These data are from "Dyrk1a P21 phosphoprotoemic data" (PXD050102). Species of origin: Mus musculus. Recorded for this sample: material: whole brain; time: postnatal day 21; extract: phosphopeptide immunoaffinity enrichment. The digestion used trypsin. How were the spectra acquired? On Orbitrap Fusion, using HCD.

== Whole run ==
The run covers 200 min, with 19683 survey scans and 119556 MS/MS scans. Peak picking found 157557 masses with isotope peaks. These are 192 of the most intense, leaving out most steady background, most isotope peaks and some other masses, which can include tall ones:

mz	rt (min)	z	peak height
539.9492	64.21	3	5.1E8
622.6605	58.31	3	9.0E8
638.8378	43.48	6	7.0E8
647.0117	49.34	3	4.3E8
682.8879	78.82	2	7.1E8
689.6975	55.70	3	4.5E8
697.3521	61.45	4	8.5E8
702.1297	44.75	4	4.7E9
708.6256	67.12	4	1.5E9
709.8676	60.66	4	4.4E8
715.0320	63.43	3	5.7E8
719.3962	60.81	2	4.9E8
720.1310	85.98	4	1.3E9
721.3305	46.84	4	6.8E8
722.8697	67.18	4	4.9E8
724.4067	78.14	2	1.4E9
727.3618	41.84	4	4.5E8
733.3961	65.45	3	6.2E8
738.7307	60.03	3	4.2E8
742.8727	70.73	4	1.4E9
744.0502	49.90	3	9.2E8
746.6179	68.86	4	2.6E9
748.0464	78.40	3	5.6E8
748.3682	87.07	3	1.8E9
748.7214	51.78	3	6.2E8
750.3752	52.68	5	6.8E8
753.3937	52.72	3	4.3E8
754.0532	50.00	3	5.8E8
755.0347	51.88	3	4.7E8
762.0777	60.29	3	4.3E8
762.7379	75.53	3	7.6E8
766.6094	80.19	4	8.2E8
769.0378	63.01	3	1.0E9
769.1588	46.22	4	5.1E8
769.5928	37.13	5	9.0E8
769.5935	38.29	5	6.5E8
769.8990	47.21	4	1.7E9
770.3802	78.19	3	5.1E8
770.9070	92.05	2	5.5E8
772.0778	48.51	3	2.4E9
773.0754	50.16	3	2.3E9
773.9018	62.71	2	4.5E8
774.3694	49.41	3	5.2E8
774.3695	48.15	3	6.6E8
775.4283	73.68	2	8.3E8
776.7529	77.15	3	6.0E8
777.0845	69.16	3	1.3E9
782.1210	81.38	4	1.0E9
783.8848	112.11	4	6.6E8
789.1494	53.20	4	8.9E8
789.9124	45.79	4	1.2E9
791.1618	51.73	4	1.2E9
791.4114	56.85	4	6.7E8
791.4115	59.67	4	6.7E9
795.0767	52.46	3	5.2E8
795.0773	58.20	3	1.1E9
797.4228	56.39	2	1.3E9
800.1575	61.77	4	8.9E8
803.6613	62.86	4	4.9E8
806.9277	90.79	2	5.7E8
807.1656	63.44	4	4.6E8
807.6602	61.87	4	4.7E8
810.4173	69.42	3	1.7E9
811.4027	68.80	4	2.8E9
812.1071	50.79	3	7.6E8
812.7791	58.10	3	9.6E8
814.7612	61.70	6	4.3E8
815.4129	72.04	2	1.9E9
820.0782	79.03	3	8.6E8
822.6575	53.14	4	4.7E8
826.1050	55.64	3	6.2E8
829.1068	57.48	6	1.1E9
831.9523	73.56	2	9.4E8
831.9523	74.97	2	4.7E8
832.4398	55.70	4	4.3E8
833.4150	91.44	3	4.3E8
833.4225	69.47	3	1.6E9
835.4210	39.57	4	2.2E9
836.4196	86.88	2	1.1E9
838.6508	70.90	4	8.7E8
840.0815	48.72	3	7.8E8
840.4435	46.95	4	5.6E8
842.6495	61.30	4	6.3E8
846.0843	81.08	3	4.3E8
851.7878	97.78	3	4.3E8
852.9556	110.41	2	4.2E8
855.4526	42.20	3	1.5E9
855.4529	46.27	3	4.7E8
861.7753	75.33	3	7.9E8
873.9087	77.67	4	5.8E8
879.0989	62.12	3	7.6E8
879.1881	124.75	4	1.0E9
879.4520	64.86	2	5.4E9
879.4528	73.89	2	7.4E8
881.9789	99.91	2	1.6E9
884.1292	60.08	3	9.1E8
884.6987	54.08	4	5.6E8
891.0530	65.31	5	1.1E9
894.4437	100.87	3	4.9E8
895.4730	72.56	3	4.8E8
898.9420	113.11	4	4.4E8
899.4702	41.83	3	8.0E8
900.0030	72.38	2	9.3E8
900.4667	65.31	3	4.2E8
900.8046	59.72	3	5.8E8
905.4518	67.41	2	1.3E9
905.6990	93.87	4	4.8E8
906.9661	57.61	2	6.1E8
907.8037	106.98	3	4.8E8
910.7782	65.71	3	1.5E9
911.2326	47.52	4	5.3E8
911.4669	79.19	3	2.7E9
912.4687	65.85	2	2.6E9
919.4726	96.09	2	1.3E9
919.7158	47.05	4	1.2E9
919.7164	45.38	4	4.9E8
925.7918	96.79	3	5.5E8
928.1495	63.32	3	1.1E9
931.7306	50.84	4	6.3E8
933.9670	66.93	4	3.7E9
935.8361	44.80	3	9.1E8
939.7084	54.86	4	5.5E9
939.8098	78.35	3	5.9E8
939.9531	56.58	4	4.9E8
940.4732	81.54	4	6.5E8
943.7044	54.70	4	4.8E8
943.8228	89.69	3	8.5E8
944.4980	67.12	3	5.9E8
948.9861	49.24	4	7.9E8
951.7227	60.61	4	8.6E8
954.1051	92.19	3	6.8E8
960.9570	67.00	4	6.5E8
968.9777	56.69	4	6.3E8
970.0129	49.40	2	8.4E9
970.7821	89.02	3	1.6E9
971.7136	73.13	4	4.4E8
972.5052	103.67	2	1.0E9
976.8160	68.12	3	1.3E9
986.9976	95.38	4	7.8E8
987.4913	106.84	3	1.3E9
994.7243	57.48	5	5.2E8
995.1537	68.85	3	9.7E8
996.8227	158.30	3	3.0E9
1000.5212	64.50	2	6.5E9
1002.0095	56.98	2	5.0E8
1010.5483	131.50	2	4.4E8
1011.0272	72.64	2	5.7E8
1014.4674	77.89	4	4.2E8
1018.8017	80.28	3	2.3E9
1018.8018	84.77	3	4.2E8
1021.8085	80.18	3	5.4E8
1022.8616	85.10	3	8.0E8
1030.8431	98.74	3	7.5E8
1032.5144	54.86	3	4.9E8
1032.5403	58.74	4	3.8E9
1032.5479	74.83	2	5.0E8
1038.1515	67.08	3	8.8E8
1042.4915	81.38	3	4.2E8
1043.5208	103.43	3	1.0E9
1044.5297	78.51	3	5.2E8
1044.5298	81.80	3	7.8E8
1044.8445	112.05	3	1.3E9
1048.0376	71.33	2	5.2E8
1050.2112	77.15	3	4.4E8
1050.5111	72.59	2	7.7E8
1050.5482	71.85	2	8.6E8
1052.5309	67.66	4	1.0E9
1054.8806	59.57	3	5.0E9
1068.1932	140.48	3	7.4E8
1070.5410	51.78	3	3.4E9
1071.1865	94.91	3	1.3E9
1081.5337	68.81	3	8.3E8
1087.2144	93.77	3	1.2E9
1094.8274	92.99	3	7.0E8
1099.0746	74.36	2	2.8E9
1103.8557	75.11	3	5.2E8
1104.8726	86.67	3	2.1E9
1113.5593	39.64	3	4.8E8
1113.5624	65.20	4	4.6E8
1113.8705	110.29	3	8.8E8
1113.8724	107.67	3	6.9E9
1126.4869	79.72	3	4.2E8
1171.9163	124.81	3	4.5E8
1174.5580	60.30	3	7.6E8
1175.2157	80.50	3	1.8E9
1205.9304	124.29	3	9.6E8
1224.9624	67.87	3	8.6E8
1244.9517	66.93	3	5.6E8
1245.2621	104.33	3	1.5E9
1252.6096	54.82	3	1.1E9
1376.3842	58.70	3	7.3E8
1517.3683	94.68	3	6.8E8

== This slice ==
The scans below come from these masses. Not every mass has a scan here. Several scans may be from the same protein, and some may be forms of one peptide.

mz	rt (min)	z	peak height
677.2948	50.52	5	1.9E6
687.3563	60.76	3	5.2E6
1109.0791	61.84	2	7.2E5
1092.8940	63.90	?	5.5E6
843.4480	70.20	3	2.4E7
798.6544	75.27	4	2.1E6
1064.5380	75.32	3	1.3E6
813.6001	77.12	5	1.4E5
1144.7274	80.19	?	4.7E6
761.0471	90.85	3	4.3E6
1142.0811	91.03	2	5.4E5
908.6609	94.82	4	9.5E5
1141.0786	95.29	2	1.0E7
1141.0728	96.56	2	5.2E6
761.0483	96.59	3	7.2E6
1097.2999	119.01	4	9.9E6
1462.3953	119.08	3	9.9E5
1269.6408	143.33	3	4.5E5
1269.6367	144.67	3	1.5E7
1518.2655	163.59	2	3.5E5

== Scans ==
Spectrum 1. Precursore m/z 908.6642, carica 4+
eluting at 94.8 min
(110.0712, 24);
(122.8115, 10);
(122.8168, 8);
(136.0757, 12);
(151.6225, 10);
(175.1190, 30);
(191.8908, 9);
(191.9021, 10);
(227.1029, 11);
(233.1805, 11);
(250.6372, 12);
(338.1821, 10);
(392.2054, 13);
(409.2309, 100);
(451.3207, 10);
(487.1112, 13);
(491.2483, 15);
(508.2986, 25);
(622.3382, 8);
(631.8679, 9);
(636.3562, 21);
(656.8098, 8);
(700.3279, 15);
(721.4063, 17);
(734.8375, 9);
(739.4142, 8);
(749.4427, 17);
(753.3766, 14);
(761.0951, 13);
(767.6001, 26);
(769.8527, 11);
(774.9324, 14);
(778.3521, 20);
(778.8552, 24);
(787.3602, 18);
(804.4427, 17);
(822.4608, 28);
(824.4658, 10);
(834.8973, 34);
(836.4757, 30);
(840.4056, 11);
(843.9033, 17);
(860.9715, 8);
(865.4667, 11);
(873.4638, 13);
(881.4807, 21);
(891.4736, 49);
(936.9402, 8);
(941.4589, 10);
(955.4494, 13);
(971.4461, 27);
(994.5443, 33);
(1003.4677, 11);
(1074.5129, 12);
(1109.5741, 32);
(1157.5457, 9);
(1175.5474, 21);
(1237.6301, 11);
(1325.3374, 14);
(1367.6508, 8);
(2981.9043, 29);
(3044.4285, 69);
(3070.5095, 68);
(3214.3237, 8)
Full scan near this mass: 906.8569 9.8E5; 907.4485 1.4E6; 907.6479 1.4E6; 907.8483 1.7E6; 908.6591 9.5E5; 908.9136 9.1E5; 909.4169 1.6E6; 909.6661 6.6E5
Matched peaks: 175.12 -> y1 +R; 409.23 -> y3 +PH; 508.30 -> y4 +V; 636.36 -> y5 +Q; 749.44 -> y6 +L; 836.48 -> y7 +S; 994.54 -> y9 +GT; 1109.57 -> y10 +D; 1237.63 -> y11 +Q; 753.38 -> b4; 840.41 -> b5 +S; 1003.47 -> b6 +Y; 1074.51 -> b7 +A; 1175.55 -> b8 +T; 656.81 -> b9 2+ +H; 700.33 -> b10 2+ +S; 787.36 -> b12 2+ +SS; 843.90 -> b13 2+ +L; 936.94 -> b14 2+ +W; 392.21 -> y3-NH3; 1157.55 -> b8-H2O; 734.84 -> b11-H2O 2+; 778.35 -> b12-H2O 2+; 834.90 -> b13-H2O 2+; 971.45 -> b15-H3PO4 2+; 227.10 -> internal-PE; 110.07 -> H immonium; 136.08 -> Y immonium; 778.86 -> b12-H2O 2+ isotope
Top hit: [+304.2071]-GFEDSYATHSSSLWS[+79.9663]PEEQDGTSLQVPHR, 75% or [+304.2071]-GFEDSYATHSS[+79.9663]SLWSPEEQDGTSLQVPHR, 20%
Localization is not certain.

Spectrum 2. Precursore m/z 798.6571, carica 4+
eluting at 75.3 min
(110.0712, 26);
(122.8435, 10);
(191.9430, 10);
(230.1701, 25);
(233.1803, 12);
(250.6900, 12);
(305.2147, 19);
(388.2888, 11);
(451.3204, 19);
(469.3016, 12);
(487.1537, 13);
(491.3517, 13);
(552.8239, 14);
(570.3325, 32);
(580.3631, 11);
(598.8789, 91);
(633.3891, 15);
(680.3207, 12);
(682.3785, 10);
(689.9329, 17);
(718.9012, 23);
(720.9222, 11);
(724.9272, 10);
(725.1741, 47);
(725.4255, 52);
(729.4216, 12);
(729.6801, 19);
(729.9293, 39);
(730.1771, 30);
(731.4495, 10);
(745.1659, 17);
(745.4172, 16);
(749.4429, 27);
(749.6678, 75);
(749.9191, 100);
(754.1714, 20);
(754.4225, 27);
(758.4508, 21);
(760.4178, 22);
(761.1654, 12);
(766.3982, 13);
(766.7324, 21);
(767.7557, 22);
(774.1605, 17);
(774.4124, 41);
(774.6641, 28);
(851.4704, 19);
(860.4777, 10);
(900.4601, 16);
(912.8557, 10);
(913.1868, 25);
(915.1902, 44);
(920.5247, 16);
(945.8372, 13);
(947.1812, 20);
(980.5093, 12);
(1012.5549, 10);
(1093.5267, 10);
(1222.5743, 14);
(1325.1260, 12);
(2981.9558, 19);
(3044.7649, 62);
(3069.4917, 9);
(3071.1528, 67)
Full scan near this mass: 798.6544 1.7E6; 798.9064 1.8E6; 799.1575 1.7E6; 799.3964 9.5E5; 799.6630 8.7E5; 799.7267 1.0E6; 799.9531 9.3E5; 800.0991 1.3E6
Matched peaks: 451.32 -> y1 +K[+304.2071]; 580.36 -> y2 +E; 598.88 -> y5 2+ +PSK[+304.2071]; 682.38 -> y6 2+ +S[+79.9663]; 469.30 -> b3 2+ +[+304.2071]-AK[+304.2071]E; 570.33 -> b5 2+ +SD; 633.39 -> y6-H3PO4 2+; 689.93 -> y7-H3PO4 2+; 718.90 -> b8-H3PO4 2+; 774.16 -> p-H3PO4 4+; 305.21 -> intact tag; 774.41 -> p-H3PO4 4+ isotope; 774.66 -> p-H3PO4 4+ 2nd isotope
Top hit: [+304.2071]-AK[+304.2071]ESDLS[+79.9663]DT[+79.9663]LS[+79.9663]PSK[+304.2071]EK[+304.2071], 90%

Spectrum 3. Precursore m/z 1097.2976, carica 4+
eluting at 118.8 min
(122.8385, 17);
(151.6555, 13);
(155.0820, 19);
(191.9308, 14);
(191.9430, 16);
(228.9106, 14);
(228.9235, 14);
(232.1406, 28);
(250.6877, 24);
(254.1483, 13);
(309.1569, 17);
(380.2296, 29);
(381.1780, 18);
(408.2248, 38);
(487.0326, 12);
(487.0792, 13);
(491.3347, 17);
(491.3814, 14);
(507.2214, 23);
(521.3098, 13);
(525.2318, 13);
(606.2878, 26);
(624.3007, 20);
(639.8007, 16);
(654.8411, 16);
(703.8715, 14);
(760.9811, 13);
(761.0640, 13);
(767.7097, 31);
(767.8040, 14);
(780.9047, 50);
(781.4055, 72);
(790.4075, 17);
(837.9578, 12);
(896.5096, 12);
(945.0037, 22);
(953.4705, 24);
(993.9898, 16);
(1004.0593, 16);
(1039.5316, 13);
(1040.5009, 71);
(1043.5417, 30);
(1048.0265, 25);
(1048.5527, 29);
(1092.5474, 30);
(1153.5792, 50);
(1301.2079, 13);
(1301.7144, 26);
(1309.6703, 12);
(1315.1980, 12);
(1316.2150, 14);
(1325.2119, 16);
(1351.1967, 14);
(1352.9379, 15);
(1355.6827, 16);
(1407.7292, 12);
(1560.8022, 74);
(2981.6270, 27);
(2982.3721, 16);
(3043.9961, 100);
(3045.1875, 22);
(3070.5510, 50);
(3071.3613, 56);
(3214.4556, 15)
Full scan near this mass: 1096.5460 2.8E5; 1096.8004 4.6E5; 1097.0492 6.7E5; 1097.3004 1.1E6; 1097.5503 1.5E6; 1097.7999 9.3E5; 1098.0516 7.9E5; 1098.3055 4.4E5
Matched peaks: 232.14 -> y2 +GR; 790.41 -> y7; 953.47 -> y8 +Y; 1040.50 -> y9 +S; 1153.58 -> y10 +I; 1309.67 -> y12 +GV; 703.87 -> y13 2+ +P; 1560.80 -> y15 +PG; 780.90 -> y15 2+; 1092.55 -> y22 2+; 639.80 -> b7 2+; 993.99 -> b15 2+; 654.84 -> b9-H3PO4 2+; 837.96 -> b13-H3PO4 2+; 945.00 -> b15-H3PO4 2+; 254.15 -> internal-VPG; 309.16 -> internal-PGPG; 381.18 -> internal-PPGE; 408.22 -> internal-PGPGV; 521.31 -> internal-PGPGVI; 525.23 -> internal-PPGEGS; 781.41 -> y15 2+ isotope
Top hit: [+304.2071]-RVS[+79.9663]RS[+79.9663]LDGAPIGVVDQSPPGEGSVPGPGVISYTTIQDGR selected as M+1, 85%

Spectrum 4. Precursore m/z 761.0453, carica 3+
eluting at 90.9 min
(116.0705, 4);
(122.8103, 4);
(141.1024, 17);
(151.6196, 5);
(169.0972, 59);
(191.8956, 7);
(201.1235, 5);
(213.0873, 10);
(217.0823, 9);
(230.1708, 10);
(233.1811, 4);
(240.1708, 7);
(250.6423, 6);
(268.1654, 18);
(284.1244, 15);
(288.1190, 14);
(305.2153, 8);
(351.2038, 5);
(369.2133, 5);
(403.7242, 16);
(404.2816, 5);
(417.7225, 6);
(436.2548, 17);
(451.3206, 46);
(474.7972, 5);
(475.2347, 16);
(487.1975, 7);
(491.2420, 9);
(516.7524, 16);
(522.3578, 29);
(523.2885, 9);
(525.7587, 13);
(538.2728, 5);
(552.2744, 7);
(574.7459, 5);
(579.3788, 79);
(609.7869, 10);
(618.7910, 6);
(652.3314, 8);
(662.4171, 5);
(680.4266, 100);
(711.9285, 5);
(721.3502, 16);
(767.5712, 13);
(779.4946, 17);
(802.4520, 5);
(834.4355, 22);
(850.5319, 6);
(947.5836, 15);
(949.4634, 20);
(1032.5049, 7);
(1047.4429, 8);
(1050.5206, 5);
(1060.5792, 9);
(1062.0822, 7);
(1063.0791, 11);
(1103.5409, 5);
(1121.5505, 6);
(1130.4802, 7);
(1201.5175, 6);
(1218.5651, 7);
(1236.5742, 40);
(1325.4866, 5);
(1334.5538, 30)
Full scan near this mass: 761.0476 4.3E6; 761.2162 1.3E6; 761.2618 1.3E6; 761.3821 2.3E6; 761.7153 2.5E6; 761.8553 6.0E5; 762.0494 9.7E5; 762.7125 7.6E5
Matched peaks: 451.32 -> y1 +K[+304.2071]; 522.36 -> y2 +A; 579.38 -> y3 +G; 680.43 -> y4 +T; 779.49 -> y5 +V; 850.53 -> y6 +A; 947.58 -> y7 +P; 436.25 -> b1 +[+304.2071]-M; 523.29 -> b2 +S; 652.33 -> b3 +E; 1047.44 -> b6 +S[+79.9663]LD; 1334.55 -> b9 +TAD; 662.42 -> y4-H2O; 721.35 -> b4-H3PO4; 834.44 -> b5-H3PO4; 949.46 -> b6-H3PO4; 1130.48 -> b7-H2O; 1121.55 -> b8-H3PO4; 1201.52 -> b8-H2O; 1236.57 -> b9-H3PO4; 141.10 -> internal-PA-CO; 169.10 -> internal-PA; 201.12 -> internal-VT; 213.09 -> internal-DP; 217.08 -> internal-SE; 268.17 -> internal-PAV; 284.12 -> internal-ADP; 288.12 -> internal-DTA; 369.21 -> internal-PAVT; 305.22 -> intact tag
Top hit: [+304.2071]-MSES[+79.9663]LDTADPAVTGAK[+304.2071], 99%

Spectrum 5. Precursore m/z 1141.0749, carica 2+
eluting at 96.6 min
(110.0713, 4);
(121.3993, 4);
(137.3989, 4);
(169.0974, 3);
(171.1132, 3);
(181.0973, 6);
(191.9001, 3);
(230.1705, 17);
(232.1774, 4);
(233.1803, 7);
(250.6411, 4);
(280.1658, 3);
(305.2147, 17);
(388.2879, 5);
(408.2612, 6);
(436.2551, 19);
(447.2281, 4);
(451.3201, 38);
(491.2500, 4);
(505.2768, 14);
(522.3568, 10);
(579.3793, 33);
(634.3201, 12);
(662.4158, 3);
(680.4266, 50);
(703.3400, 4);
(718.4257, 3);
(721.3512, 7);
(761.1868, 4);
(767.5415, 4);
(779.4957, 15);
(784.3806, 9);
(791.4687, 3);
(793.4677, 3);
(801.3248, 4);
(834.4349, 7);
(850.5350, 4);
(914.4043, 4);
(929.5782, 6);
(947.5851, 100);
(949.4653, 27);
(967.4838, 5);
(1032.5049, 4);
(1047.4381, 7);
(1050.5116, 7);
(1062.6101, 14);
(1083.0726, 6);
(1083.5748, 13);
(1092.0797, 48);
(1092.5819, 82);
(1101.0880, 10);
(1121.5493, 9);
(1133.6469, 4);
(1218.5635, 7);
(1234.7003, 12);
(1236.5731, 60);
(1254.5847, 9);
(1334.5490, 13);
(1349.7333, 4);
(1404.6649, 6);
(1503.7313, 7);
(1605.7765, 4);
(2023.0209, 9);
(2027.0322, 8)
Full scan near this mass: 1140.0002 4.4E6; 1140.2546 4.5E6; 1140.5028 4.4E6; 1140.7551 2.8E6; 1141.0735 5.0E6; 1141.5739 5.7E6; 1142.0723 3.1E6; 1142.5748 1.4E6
Same neutral mass as scan 4, in a different charge state, but 6 min later. A modification may sit on another residue here, which would move the fragments between the two sites. Recurring here: that scan's b9, y1, y2, y3, y4, y5, y6 and y7.
Matched peaks: 451.32 -> y1 +K[+304.2071]; 522.36 -> y2 +A; 579.38 -> y3 +G; 680.43 -> y4 +T; 779.50 -> y5 +V; 850.54 -> y6 +A; 947.59 -> y7 +P; 1062.61 -> y8 +D; 1133.65 -> y9 +A; 1234.70 -> y10 +T; 1349.73 -> y11 +D; 436.26 -> b1 +[+304.2071]-M; 1047.44 -> b6; 1334.55 -> b9 +TAD; 662.42 -> y4-H2O; 929.58 -> y7-H2O; 505.28 -> b2-H3PO4; 634.32 -> b3-H3PO4; 721.35 -> b4-H3PO4; 801.32 -> b4-H2O; 834.43 -> b5-H3PO4; 914.40 -> b5-H2O; 949.47 -> b6-H3PO4; 1050.51 -> b7-H3PO4; 1121.55 -> b8-H3PO4; 1236.57 -> b9-H3PO4; 1404.66 -> b11-H3PO4; 1503.73 -> b12-H3PO4; 408.26 -> a1; 1092.08 -> p-H3PO4 2+; 169.10 -> internal-PA; 171.11 -> internal-AV; 305.21 -> intact tag; 1092.58 -> p-H3PO4 2+ isotope
Top hit: [+304.2071]-MS[+79.9663]ESLDTADPAVTGAK[+304.2071], 98%

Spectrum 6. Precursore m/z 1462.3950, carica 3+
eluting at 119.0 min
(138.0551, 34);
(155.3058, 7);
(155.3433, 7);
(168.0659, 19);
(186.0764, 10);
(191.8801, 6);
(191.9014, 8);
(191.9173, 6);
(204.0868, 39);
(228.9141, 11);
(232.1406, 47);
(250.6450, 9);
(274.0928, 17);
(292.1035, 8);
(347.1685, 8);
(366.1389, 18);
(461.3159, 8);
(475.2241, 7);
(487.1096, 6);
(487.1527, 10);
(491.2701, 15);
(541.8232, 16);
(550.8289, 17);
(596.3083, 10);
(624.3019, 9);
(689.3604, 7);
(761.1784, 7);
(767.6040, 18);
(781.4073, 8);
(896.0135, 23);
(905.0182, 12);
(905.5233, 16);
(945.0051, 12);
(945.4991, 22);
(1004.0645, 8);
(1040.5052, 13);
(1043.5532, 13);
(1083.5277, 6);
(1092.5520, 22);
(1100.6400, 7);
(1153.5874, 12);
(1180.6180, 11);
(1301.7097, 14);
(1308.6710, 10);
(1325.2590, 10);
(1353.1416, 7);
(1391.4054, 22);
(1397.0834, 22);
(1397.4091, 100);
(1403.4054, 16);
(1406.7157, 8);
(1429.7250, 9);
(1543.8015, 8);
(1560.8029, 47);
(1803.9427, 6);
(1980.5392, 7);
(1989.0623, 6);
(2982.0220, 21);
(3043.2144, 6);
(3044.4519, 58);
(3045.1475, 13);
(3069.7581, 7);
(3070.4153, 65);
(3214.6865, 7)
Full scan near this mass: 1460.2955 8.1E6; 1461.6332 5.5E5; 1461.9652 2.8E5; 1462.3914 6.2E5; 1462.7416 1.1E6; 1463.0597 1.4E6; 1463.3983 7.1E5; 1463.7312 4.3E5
Matched peaks: 232.14 -> y2 +GR; 347.17 -> y3 +D; 475.22 -> y4 +Q; 689.36 -> y6 +TI; 1040.51 -> y9 +SYT; 1153.59 -> y10 +I; 1406.72 -> y13 +PGV; 1560.80 -> y15 +PG; 1803.94 -> y18 +GSV; 1092.55 -> y22 2+; 461.32 -> b1 +[+304.2071]-R; 1100.64 -> b7-H3PO4; 1180.62 -> b7-H2O; 550.83 -> b7-H3PO4 2+; 1308.67 -> b9-H2O; 905.02 -> b15-H3PO4 2+; 945.01 -> b15-H2O 2+; 945.50 -> b15-NH3 2+; 1429.73 -> p-H3PO4 3+; 905.52 -> b15-H3PO4 2+ isotope
Top hit: [+304.2071]-RVSRS[+79.9663]LDGAPIGVVDQS[+79.9663]PPGEGSVPGPGVISYTTIQDGR, 45% or [+304.2071]-RVS[+79.9663]RSLDGAPIGVVDQS[+79.9663]PPGEGSVPGPGVISYTTIQDGR, 40%
Localization is not certain.

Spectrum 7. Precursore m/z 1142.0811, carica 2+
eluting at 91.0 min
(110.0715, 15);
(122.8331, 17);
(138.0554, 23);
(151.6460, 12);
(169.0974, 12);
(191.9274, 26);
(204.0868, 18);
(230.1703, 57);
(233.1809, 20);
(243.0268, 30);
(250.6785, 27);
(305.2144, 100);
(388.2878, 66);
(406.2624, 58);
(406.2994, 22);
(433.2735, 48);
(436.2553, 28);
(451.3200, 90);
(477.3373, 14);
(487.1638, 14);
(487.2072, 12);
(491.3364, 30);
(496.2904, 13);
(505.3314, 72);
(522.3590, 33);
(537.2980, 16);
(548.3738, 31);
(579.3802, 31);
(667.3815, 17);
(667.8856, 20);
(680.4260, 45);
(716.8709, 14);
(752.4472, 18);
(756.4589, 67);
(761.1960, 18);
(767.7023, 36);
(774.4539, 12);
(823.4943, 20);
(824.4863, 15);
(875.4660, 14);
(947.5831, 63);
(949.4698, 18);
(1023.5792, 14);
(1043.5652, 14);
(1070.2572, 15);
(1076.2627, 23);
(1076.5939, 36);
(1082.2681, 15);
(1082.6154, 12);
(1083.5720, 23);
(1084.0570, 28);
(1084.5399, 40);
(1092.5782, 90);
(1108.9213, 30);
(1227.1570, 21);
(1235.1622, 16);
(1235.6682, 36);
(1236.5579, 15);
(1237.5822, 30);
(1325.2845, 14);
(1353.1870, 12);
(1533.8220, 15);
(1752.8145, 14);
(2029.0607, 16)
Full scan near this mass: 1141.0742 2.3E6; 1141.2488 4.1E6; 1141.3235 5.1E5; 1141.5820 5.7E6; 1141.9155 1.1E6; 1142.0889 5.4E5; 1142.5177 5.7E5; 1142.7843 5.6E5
Matched peaks: 451.32 -> y1 +K[+304.2071]; 522.36 -> y2 +A; 579.38 -> y3 +G; 680.43 -> y4 +T; 947.58 -> y7 +PAV; 436.26 -> b1 +[+304.2071]-M; 505.33 -> y2-NH3; 949.47 -> b6-H3PO4; 305.21 -> intact tag
Top hit: [+304.2071]-MSES[+79.9663]LDTADPAVTGAK[+304.2071] selected as M+2, 65% or [+304.2071]-MS[+79.9663]ESLDTADPAVTGAK[+304.2071] selected as M+2, 20%
Localization is not certain.

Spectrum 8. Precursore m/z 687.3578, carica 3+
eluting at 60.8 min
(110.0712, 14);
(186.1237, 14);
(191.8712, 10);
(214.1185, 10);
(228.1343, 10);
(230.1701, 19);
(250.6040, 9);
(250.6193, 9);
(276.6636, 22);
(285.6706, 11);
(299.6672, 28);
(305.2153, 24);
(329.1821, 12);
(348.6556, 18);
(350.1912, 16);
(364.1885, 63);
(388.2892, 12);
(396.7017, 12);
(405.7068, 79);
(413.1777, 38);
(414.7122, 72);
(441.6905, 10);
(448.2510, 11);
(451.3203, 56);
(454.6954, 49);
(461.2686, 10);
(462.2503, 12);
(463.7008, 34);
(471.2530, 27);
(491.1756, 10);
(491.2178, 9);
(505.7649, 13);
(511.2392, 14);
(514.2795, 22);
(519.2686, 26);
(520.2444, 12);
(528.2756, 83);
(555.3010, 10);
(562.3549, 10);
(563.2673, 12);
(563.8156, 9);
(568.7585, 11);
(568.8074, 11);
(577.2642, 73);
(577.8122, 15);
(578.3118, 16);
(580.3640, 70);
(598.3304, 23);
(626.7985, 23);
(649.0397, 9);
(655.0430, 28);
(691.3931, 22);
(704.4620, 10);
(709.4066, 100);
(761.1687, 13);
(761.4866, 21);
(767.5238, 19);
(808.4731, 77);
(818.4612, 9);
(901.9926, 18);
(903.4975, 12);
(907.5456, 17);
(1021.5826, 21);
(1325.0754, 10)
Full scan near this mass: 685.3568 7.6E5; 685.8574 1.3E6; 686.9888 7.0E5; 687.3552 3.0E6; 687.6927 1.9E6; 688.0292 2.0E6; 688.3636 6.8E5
Matched peaks: 451.32 -> y1 +K[+304.2071]; 580.36 -> y2 +E; 709.41 -> y3 +E; 808.47 -> y4 +V; 907.55 -> y5 +V; 1021.58 -> y6 +N; 348.66 -> b3 2+ +[+304.2071]-S[+79.9663]SH; 413.18 -> b4 2+ +E; 463.70 -> b5 2+ +T; 520.24 -> b6 2+ +L; 577.26 -> b7 2+ +N; 626.80 -> b8 2+ +V; 562.35 -> y2-H2O; 691.39 -> y3-H2O; 461.27 -> b2-H3PO4; 598.33 -> b3-H3PO4; 299.67 -> b3-H3PO4 2+; 364.19 -> b4-H3PO4 2+; 414.71 -> b5-H3PO4 2+; 454.70 -> b5-H2O 2+; 471.25 -> b6-H3PO4 2+; 511.24 -> b6-H2O 2+; 528.28 -> b7-H3PO4 2+; 577.81 -> b8-H3PO4 2+; 186.12 -> internal-NV-CO; 214.12 -> internal-NV; 228.13 -> internal-LN; 329.18 -> internal-TLN; 110.07 -> H immonium; 305.22 -> intact tag; 578.31 -> b8-H3PO4 2+ isotope
Top hit: [+304.2071]-S[+79.9663]SHETLNVVEEK[+304.2071], 85% or [+304.2071]-SS[+79.9663]HETLNVVEEK[+304.2071], 15%
Localization is not certain.

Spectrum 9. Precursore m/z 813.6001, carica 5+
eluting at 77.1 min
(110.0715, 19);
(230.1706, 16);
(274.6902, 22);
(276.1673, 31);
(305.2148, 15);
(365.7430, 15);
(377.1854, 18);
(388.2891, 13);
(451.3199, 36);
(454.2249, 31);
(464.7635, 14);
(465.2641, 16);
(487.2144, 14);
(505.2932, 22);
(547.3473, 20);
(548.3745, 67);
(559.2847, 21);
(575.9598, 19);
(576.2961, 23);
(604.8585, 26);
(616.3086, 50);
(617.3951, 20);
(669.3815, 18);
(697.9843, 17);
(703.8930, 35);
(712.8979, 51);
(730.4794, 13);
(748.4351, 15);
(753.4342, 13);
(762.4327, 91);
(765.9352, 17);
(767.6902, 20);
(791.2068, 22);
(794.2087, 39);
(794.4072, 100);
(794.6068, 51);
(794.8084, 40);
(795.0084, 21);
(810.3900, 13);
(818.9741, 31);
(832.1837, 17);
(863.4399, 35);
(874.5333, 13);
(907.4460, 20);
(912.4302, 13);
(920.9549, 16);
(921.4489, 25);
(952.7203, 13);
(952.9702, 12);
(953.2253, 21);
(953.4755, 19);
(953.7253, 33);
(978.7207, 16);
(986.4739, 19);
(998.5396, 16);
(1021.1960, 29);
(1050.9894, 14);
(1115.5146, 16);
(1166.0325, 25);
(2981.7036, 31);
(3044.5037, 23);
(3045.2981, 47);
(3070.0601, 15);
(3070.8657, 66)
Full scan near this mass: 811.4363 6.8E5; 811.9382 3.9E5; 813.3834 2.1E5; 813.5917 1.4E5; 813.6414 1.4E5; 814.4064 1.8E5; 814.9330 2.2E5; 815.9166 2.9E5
Matched peaks: 276.17 -> y2 +TR; 559.28 -> y5 +PGE; 616.31 -> y6 +G; 377.19 -> y7 2+ +H; 810.39 -> y8 +G; 907.45 -> y9 +P; 454.22 -> y9 2+; 912.43 -> y14 2+; 505.29 -> b2 +[+304.2071]-AE; 547.35 -> b5 2+ +VGK[+304.2071]; 604.86 -> b6 2+ +D; 669.38 -> b7 2+ +E; 712.90 -> b8 2+ +S; 762.43 -> b9 2+ +V; 818.97 -> b10 2+ +I; 998.54 -> b13 2+ +TEE; 863.44 -> y14-H3PO4 2+; 703.89 -> b8-H2O 2+; 753.43 -> b9-H2O 2+; 110.07 -> H immonium; 305.21 -> intact tag
Top hit: [+304.2071]-AEVGK[+304.2071]DESVITEEMNGK[+304.2071]EMS[+79.9663]PGHGPGETR, 99%

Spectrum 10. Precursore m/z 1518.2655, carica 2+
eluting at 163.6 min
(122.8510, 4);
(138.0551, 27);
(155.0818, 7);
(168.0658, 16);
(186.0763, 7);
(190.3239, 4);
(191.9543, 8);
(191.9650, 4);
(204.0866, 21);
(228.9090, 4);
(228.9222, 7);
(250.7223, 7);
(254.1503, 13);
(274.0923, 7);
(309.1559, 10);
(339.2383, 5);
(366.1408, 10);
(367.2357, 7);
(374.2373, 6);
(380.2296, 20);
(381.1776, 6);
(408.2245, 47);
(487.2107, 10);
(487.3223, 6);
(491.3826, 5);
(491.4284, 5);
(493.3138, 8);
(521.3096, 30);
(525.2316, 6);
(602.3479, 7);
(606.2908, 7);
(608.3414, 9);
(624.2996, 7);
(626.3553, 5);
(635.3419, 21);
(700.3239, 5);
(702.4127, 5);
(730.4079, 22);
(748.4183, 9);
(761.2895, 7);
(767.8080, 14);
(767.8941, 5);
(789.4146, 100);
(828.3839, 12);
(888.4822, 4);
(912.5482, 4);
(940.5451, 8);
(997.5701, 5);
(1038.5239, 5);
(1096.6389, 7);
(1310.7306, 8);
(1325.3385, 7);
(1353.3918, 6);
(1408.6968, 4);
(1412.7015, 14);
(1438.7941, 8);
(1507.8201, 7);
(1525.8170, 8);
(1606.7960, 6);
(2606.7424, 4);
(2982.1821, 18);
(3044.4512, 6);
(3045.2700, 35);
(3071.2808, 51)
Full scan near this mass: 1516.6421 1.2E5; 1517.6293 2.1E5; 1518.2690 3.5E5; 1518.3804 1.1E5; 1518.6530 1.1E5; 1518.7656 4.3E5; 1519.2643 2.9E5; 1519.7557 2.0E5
Matched peaks: 635.34 -> y6; 789.41 -> y8 +PG; 888.48 -> y9 +V; 1412.70 -> y15; 700.32 -> b3 +[+304.2071]-S[+79.9663]LD; 828.38 -> b5 +GA; 1038.52 -> b7 +PI; 1408.70 -> b11; 487.32 -> b2-H3PO4; 602.35 -> b3-H3PO4; 730.41 -> b5-H3PO4; 940.55 -> b7-H3PO4; 997.57 -> b8-H3PO4; 1096.64 -> b9-H3PO4; 1310.73 -> b11-H3PO4; 1438.79 -> b12-H3PO4; 1525.82 -> b13-H3PO4; 254.15 -> internal-VPG; 309.16 -> internal-PGPG; 367.24 -> internal-PIGV; 381.18 -> internal-PPGE; 408.22 -> internal-PGPGV; 521.31 -> internal-PGPGVI; 525.23 -> internal-PPGEGS
Top hit: [+304.2071]-S[+79.9663]LDGAPIGVVDQSPPGEGSVPGPGVISY, 90%

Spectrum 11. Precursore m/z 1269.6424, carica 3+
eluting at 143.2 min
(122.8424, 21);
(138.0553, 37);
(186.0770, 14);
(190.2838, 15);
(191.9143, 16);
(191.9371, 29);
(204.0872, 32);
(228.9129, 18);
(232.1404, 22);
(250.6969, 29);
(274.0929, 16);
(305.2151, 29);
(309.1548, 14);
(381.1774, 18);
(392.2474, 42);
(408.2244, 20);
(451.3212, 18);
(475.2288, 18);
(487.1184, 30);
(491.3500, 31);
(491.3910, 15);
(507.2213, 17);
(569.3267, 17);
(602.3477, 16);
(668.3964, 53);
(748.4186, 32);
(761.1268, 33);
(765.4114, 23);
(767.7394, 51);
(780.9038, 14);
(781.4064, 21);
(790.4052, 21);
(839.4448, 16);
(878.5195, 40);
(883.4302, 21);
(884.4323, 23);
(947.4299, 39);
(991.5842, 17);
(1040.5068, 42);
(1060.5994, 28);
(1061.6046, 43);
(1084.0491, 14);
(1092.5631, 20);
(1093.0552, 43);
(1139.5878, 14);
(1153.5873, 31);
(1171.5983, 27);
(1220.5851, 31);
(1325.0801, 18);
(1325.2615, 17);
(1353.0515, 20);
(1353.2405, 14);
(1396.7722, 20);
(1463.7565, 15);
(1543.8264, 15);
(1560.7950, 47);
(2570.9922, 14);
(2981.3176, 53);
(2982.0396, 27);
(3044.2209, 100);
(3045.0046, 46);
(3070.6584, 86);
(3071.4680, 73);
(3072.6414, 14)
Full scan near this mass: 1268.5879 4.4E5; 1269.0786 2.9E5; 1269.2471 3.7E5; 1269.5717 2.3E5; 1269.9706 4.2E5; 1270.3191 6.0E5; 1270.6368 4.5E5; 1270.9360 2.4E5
Matched peaks: 232.14 -> y2 +GR; 475.23 -> y4 +QD; 790.41 -> y7 +TTI; 1040.51 -> y9 +SY; 1153.59 -> y10 +I; 1463.76 -> y14; 1560.80 -> y15 +P; 780.90 -> y15 2+; 1092.56 -> y22 2+; 392.25 -> b1 +[+304.2071]-S; 748.42 -> b5; 1084.05 -> y22-NH3 2+; 602.35 -> b3-H2O; 305.22 -> intact tag; 781.41 -> y15 2+ isotope; 1093.06 -> y22 2+ isotope
Top hit: [+304.2071]-SLDGAPIGVVDQS[+79.9663]PPGEGSVPGPGVISYTTIQDGR, 50% or [+304.2071]-SLDGAPIGVVDQSPPGEGS[+79.9663]VPGPGVISYTTIQDGR, 40%
Localization is not certain.

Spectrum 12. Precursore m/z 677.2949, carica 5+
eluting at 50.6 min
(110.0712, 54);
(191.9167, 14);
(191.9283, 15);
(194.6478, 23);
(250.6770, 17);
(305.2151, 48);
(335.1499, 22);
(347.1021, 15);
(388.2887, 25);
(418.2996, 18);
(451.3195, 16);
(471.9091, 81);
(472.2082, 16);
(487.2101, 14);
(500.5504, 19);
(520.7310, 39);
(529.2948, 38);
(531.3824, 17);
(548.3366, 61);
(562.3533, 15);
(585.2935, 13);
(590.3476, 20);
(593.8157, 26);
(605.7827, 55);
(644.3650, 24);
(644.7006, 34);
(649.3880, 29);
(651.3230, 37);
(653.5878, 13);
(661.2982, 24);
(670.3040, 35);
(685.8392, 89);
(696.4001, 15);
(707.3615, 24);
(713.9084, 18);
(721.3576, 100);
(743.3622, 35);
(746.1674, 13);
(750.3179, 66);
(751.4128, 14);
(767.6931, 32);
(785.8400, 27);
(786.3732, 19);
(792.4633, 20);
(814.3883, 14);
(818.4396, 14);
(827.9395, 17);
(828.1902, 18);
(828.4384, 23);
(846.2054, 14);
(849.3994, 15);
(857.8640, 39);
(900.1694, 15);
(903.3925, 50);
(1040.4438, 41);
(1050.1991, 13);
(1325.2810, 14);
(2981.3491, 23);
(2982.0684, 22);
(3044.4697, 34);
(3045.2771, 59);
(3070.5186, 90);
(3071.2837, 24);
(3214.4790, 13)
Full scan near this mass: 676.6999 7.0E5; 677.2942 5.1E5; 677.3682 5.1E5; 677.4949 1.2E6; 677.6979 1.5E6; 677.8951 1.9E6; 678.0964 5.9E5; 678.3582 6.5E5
Matched peaks: 335.15 -> y2 +C[+57.0215]R; 472.21 -> y3 +H; 585.29 -> y4 +L; 743.36 -> y6 +SA; 903.39 -> y7 +C[+57.0215]; 1040.44 -> y8 +H; 520.73 -> y8 2+; 605.78 -> y10 2+ +GI; 670.30 -> y11 2+ +E; 750.32 -> y12 2+ +C[+57.0215]; 500.55 -> y12 3+; 785.84 -> y13 2+ +A; 857.86 -> y15 2+ +GS; 418.30 -> b1 +[+304.2071]-L; 531.38 -> b2 +L; 792.46 -> b4 +C[+57.0215]T; 529.29 -> b6 2+ +HQ; 593.82 -> b7 2+ +E; 651.32 -> b8 2+ +D; 661.30 -> y11-H2O 2+; 685.84 -> b9-H3PO4 2+; 721.36 -> b10-H3PO4 2+; 814.39 -> b12-H3PO4 2+; 347.10 -> internal-C[+57.0215]EG; 110.07 -> H immonium; 305.22 -> intact tag
Top hit: [+304.2071]-LLC[+57.0215]THQEDS[+79.9663]AEGSAC[+57.0215]EGIHC[+57.0215]SALHC[+57.0215]R, 99%

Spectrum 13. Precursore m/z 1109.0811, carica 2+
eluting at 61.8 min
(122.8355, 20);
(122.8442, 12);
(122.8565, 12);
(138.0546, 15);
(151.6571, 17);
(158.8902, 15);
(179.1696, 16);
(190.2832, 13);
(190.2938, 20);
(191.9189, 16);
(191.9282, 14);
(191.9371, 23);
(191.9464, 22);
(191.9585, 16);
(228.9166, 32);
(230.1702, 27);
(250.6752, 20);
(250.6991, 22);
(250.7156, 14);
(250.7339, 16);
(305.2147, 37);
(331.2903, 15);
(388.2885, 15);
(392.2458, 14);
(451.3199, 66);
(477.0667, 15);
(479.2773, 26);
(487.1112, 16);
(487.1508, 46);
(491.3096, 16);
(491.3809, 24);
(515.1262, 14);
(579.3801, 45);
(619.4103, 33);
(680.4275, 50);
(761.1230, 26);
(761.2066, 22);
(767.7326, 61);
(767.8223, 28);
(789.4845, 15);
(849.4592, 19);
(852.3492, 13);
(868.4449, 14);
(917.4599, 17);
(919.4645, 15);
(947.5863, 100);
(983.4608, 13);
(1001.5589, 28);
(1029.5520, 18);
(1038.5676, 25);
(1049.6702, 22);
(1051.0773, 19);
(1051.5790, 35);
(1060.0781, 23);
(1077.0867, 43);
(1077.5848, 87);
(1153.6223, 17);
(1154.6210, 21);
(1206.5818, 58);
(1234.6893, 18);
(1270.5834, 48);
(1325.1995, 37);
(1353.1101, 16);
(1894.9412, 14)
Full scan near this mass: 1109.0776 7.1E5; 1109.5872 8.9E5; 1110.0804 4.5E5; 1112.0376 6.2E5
Against scan 4, the neutral mass is about 63.97 Da lighter. The peaks in common include that scan's y1, y3, y4 and y7. Moved by the same mass: scan 4's b6 to 983.46, b9 to 1270.58.
Matched peaks: 451.32 -> y1 +K[+304.2071]; 579.38 -> y3 +GA; 680.43 -> y4 +T; 947.59 -> y7 +PAV; 1234.69 -> y10 +TAD; 868.44 -> b5; 983.46 -> b6 +D; 1270.58 -> b9 +TAD; 919.46 -> b6-CH4SO; 1206.58 -> b9-CH4SO; 1077.09 -> p-CH4SO 2+; 305.21 -> intact tag; 1077.58 -> p-CH4SO 2+ isotope
Top hit: [+304.2071]-M[+15.9949]SESLDTADPAVTGAK[+304.2071], 90%

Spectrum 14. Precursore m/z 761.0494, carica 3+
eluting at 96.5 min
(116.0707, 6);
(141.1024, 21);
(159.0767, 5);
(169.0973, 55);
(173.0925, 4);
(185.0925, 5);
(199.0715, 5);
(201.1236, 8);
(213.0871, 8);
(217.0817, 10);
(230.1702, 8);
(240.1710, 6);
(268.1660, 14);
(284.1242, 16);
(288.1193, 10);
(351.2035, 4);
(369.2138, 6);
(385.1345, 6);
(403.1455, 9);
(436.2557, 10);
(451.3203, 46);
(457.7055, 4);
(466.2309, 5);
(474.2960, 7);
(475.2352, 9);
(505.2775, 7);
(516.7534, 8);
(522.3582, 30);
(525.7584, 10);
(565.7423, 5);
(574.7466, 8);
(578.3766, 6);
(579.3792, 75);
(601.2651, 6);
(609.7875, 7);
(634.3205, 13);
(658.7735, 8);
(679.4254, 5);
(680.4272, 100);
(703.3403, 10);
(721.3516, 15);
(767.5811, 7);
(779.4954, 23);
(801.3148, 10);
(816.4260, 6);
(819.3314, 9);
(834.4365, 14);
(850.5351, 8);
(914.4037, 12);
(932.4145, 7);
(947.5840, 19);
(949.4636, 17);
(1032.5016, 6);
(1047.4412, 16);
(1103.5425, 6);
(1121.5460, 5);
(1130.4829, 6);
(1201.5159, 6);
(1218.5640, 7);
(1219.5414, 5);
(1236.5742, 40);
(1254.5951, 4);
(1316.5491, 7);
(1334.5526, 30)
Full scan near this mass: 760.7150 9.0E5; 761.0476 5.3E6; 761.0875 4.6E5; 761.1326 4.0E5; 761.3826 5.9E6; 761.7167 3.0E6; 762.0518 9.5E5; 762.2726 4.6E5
The same neutral mass as scan 5, in a different charge state and at about the same time. Recurring here: scan 5's b9, y1, y2, y3, y4, y5, y6 and y7.
Matched peaks: 451.32 -> y1 +K[+304.2071]; 522.36 -> y2 +A; 579.38 -> y3 +G; 680.43 -> y4 +T; 779.50 -> y5 +V; 850.54 -> y6 +A; 947.58 -> y7 +P; 474.30 -> y7 2+; 436.26 -> b1 +[+304.2071]-M; 819.33 -> b4 +S[+79.9663]ES; 932.41 -> b5 +L; 1047.44 -> b6 +D; 1334.55 -> b9 +TAD; 505.28 -> b2-H3PO4; 634.32 -> b3-H3PO4; 721.35 -> b4-H3PO4; 801.31 -> b4-H2O; 834.44 -> b5-H3PO4; 914.40 -> b5-H2O; 949.46 -> b6-H3PO4; 1130.48 -> b7-H2O; 1121.55 -> b8-H3PO4; 1201.52 -> b8-H2O; 1236.57 -> b9-H3PO4; 1316.55 -> b9-H2O; 141.10 -> internal-PA-CO; 159.08 -> internal-TG; 169.10 -> internal-PA; 173.09 -> internal-TA; 185.09 -> internal-DP-CO; 199.07 -> internal-ES-H2O; 201.12 -> internal-SL; 213.09 -> internal-DP; 217.08 -> internal-ES; 268.17 -> internal-PAV; 284.12 -> internal-ADP; 288.12 -> internal-DTA; 369.21 -> internal-PAVT; 403.15 -> internal-DTAD
Top hit: [+304.2071]-MS[+79.9663]ESLDTADPAVTGAK[+304.2071], 99%

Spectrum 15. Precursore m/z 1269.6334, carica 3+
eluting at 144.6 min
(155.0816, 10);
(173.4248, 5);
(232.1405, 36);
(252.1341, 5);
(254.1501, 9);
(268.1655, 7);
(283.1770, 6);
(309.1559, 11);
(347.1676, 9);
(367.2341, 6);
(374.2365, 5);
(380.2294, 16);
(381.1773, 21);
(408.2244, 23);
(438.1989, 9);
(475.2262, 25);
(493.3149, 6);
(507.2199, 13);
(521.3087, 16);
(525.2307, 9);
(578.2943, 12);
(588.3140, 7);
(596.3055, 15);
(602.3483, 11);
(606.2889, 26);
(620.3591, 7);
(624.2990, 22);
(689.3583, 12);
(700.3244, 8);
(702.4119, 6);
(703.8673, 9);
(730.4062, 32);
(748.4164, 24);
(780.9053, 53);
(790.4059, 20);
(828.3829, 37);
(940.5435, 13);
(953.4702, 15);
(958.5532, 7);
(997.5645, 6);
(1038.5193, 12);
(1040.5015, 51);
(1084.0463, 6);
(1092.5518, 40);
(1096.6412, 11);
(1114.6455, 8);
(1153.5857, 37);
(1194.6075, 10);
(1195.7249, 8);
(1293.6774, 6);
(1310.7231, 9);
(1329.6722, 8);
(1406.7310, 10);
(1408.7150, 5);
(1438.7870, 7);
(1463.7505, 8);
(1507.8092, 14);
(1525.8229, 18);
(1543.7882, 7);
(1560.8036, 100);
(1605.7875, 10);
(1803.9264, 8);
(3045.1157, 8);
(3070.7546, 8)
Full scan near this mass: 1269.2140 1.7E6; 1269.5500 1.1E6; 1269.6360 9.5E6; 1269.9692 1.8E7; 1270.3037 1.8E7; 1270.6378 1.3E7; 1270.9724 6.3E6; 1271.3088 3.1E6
Relative to scan 10, this peptide measures about 771.36 Da heavier. The peaks in common include scan 10's b3, b5, b7 and b11. Moved by the same mass: that scan's y6 to 1406.73 (y13 here), y8 to 1560.80 (y15 here).
Matched peaks: 232.14 -> y2 +GR; 347.17 -> y3 +D; 475.23 -> y4 +Q; 588.31 -> y5 +I; 689.36 -> y6 +T; 790.41 -> y7 +T; 953.47 -> y8 +Y; 1040.50 -> y9 +S; 1153.59 -> y10 +I; 1406.73 -> y13 +PGV; 703.87 -> y13 2+; 1463.75 -> y14 +G; 1560.80 -> y15 +P; 780.91 -> y15 2+; 1803.93 -> y18 +GSV; 1092.55 -> y22 2+; 700.32 -> b3 +[+304.2071]-S[+79.9663]LD; 828.38 -> b5 +GA; 1038.52 -> b7 +PI; 1194.61 -> b9 +GV; 1293.68 -> b10 +V; 1408.72 -> b11 +D; 1543.79 -> y15-NH3; 1084.05 -> y22-NH3 2+; 602.35 -> b3-H3PO4; 730.41 -> b5-H3PO4; 940.54 -> b7-H3PO4; 997.56 -> b8-H3PO4; 1096.64 -> b9-H3PO4; 1310.72 -> b11-H3PO4; 1438.79 -> b12-H3PO4; 1525.82 -> b13-H3PO4; 1605.79 -> b13-H2O; 155.08 -> internal-PG; 252.13 -> internal-PPG; 254.15 -> internal-VPG; 268.17 -> internal-PIG; 309.16 -> internal-PGPG; 367.23 -> internal-PIGV; 381.18 -> internal-PPGE; 408.22 -> internal-PGPGV; 438.20 -> internal-PPGEG; 521.31 -> internal-PGPGVI; 525.23 -> internal-PPGEGS
Top hit: [+304.2071]-S[+79.9663]LDGAPIGVVDQSPPGEGSVPGPGVISYTTIQDGR, 99%

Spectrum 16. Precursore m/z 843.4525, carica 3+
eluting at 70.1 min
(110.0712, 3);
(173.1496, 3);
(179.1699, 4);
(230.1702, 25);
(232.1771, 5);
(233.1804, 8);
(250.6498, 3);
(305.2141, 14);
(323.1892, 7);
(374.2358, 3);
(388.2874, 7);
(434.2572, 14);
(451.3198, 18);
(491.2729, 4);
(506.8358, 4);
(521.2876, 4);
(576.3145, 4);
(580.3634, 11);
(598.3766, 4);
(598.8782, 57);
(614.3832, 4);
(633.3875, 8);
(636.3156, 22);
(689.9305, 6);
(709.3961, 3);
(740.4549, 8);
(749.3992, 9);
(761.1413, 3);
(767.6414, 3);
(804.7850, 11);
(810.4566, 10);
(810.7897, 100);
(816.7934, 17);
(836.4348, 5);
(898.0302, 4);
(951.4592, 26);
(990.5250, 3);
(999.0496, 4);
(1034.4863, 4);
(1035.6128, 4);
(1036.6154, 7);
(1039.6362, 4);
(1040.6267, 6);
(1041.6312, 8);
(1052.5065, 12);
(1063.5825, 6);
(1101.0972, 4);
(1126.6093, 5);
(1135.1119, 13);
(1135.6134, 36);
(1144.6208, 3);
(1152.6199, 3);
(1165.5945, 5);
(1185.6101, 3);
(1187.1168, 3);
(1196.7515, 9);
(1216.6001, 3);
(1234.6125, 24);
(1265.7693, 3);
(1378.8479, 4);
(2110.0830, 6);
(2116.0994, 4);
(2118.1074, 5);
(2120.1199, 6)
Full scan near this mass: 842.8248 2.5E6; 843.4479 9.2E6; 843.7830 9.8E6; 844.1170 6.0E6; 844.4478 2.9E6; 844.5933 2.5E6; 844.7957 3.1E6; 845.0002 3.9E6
Compared with scan 2, this peptide measures about 663.26 Da lighter. The peaks in common include scan 2's y1, y2 and y5 2+.
Matched peaks: 451.32 -> y1 +K[+304.2071]; 580.36 -> y2 +E; 506.84 -> y3 2+ +K[+304.2071]; 1196.75 -> y5 +PS; 598.88 -> y5 2+; 434.26 -> b1 +[+304.2071]-E; 521.29 -> b2 +S; 636.32 -> b3 +D; 749.40 -> b4 +L; 836.43 -> b5 +S; 951.46 -> b6 +D; 1052.51 -> b7 +T; 1165.59 -> b8 +L; 1265.77 -> y6-H3PO4; 633.39 -> y6-H3PO4 2+; 1378.85 -> y7-H3PO4; 689.93 -> y7-H3PO4 2+; 740.45 -> y8-H3PO4 2+; 898.03 -> y11-H3PO4 2+; 999.05 -> y13-H3PO4 2+; 1034.49 -> b7-H2O; 1234.61 -> b9-H3PO4; 990.53 -> b13-H3PO4 2+; 810.79 -> p-H3PO4 3+; 305.21 -> intact tag
Top hit: [+304.2071]-ESDLSDTLS[+79.9663]PSK[+304.2071]EK[+304.2071], 99%

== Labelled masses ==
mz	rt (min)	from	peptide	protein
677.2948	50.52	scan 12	[+304.2071]-LLC[+57.0215]THQEDS[+79.9663]AEGSAC[+57.0215]EGIHC[+57.0215]SALHC[+57.0215]R	Syt16
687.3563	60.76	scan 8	[+304.2071]-S[+79.9663]SHETLNVVEEK[+304.2071] (site uncertain)	Epb41l2
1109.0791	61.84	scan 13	[+304.2071]-M[+15.9949]SESLDTADPAVTGAK[+304.2071]	Rab3a
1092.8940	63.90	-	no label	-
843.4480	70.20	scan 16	[+304.2071]-ESDLSDTLS[+79.9663]PSK[+304.2071]EK[+304.2071]	Slmap
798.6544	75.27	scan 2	[+304.2071]-AK[+304.2071]ESDLS[+79.9663]DT[+79.9663]LS[+79.9663]PSK[+304.2071]EK[+304.2071]	Slmap
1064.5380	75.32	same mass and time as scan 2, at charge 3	[+304.2071]-AK[+304.2071]ESDLS[+79.9663]DT[+79.9663]LS[+79.9663]PSK[+304.2071]EK[+304.2071]	Slmap
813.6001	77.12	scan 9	[+304.2071]-AEVGK[+304.2071]DESVITEEMNGK[+304.2071]EMS[+79.9663]PGHGPGETR	Epb41l2
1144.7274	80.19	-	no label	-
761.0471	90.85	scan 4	[+304.2071]-MSES[+79.9663]LDTADPAVTGAK[+304.2071]	Rab3a
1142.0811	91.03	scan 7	[+304.2071]-MSES[+79.9663]LDTADPAVTGAK[+304.2071] selected as M+2 (site uncertain)	Rab3a
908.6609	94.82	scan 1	[+304.2071]-GFEDSYATHSSSLWS[+79.9663]PEEQDGTSLQVPHR (site uncertain)	Syt16 (or a close relative)
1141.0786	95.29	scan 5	[+304.2071]-MS[+79.9663]ESLDTADPAVTGAK[+304.2071]	Rab3a
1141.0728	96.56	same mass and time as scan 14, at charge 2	[+304.2071]-MS[+79.9663]ESLDTADPAVTGAK[+304.2071]	Rab3a
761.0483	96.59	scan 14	[+304.2071]-MS[+79.9663]ESLDTADPAVTGAK[+304.2071]	Rab3a
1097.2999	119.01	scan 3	[+304.2071]-RVS[+79.9663]RS[+79.9663]LDGAPIGVVDQSPPGEGSVPGPGVISYTTIQDGR selected as M+1	Epb41l2
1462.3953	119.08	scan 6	[+304.2071]-RVSRS[+79.9663]LDGAPIGVVDQS[+79.9663]PPGEGSVPGPGVISYTTIQDGR (site uncertain)	Epb41l2
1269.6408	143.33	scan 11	[+304.2071]-SLDGAPIGVVDQS[+79.9663]PPGEGSVPGPGVISYTTIQDGR (site uncertain)	Epb41l2
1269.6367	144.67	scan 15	[+304.2071]-S[+79.9663]LDGAPIGVVDQSPPGEGSVPGPGVISYTTIQDGR	Epb41l2
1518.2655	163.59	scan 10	[+304.2071]-S[+79.9663]LDGAPIGVVDQSPPGEGSVPGPGVISY	Epb41l2

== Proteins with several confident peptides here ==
- Scans 1 and 12: 2 peptides of Isoform 2 of Synaptotagmin-16 (Syt16, Q7TN83-2). These scans cover residues 120-145 and 219-247 of its 549 residues. 1 of the peptides could also come from a close relative.
- Scans 2 and 16: 2 peptides of Sarcolemmal membrane-associated protein (Slmap, Q3URD3). These scans cover residues 459-474 of its 845 residues.
- Scans 3, 6, 8, 9, 10, 11 and 15: 5 peptides of Band 4.1-like protein 2 (Epb41l2, O70318). These scans cover residues 539-577, 665-676 and 679-707 of its 988 residues.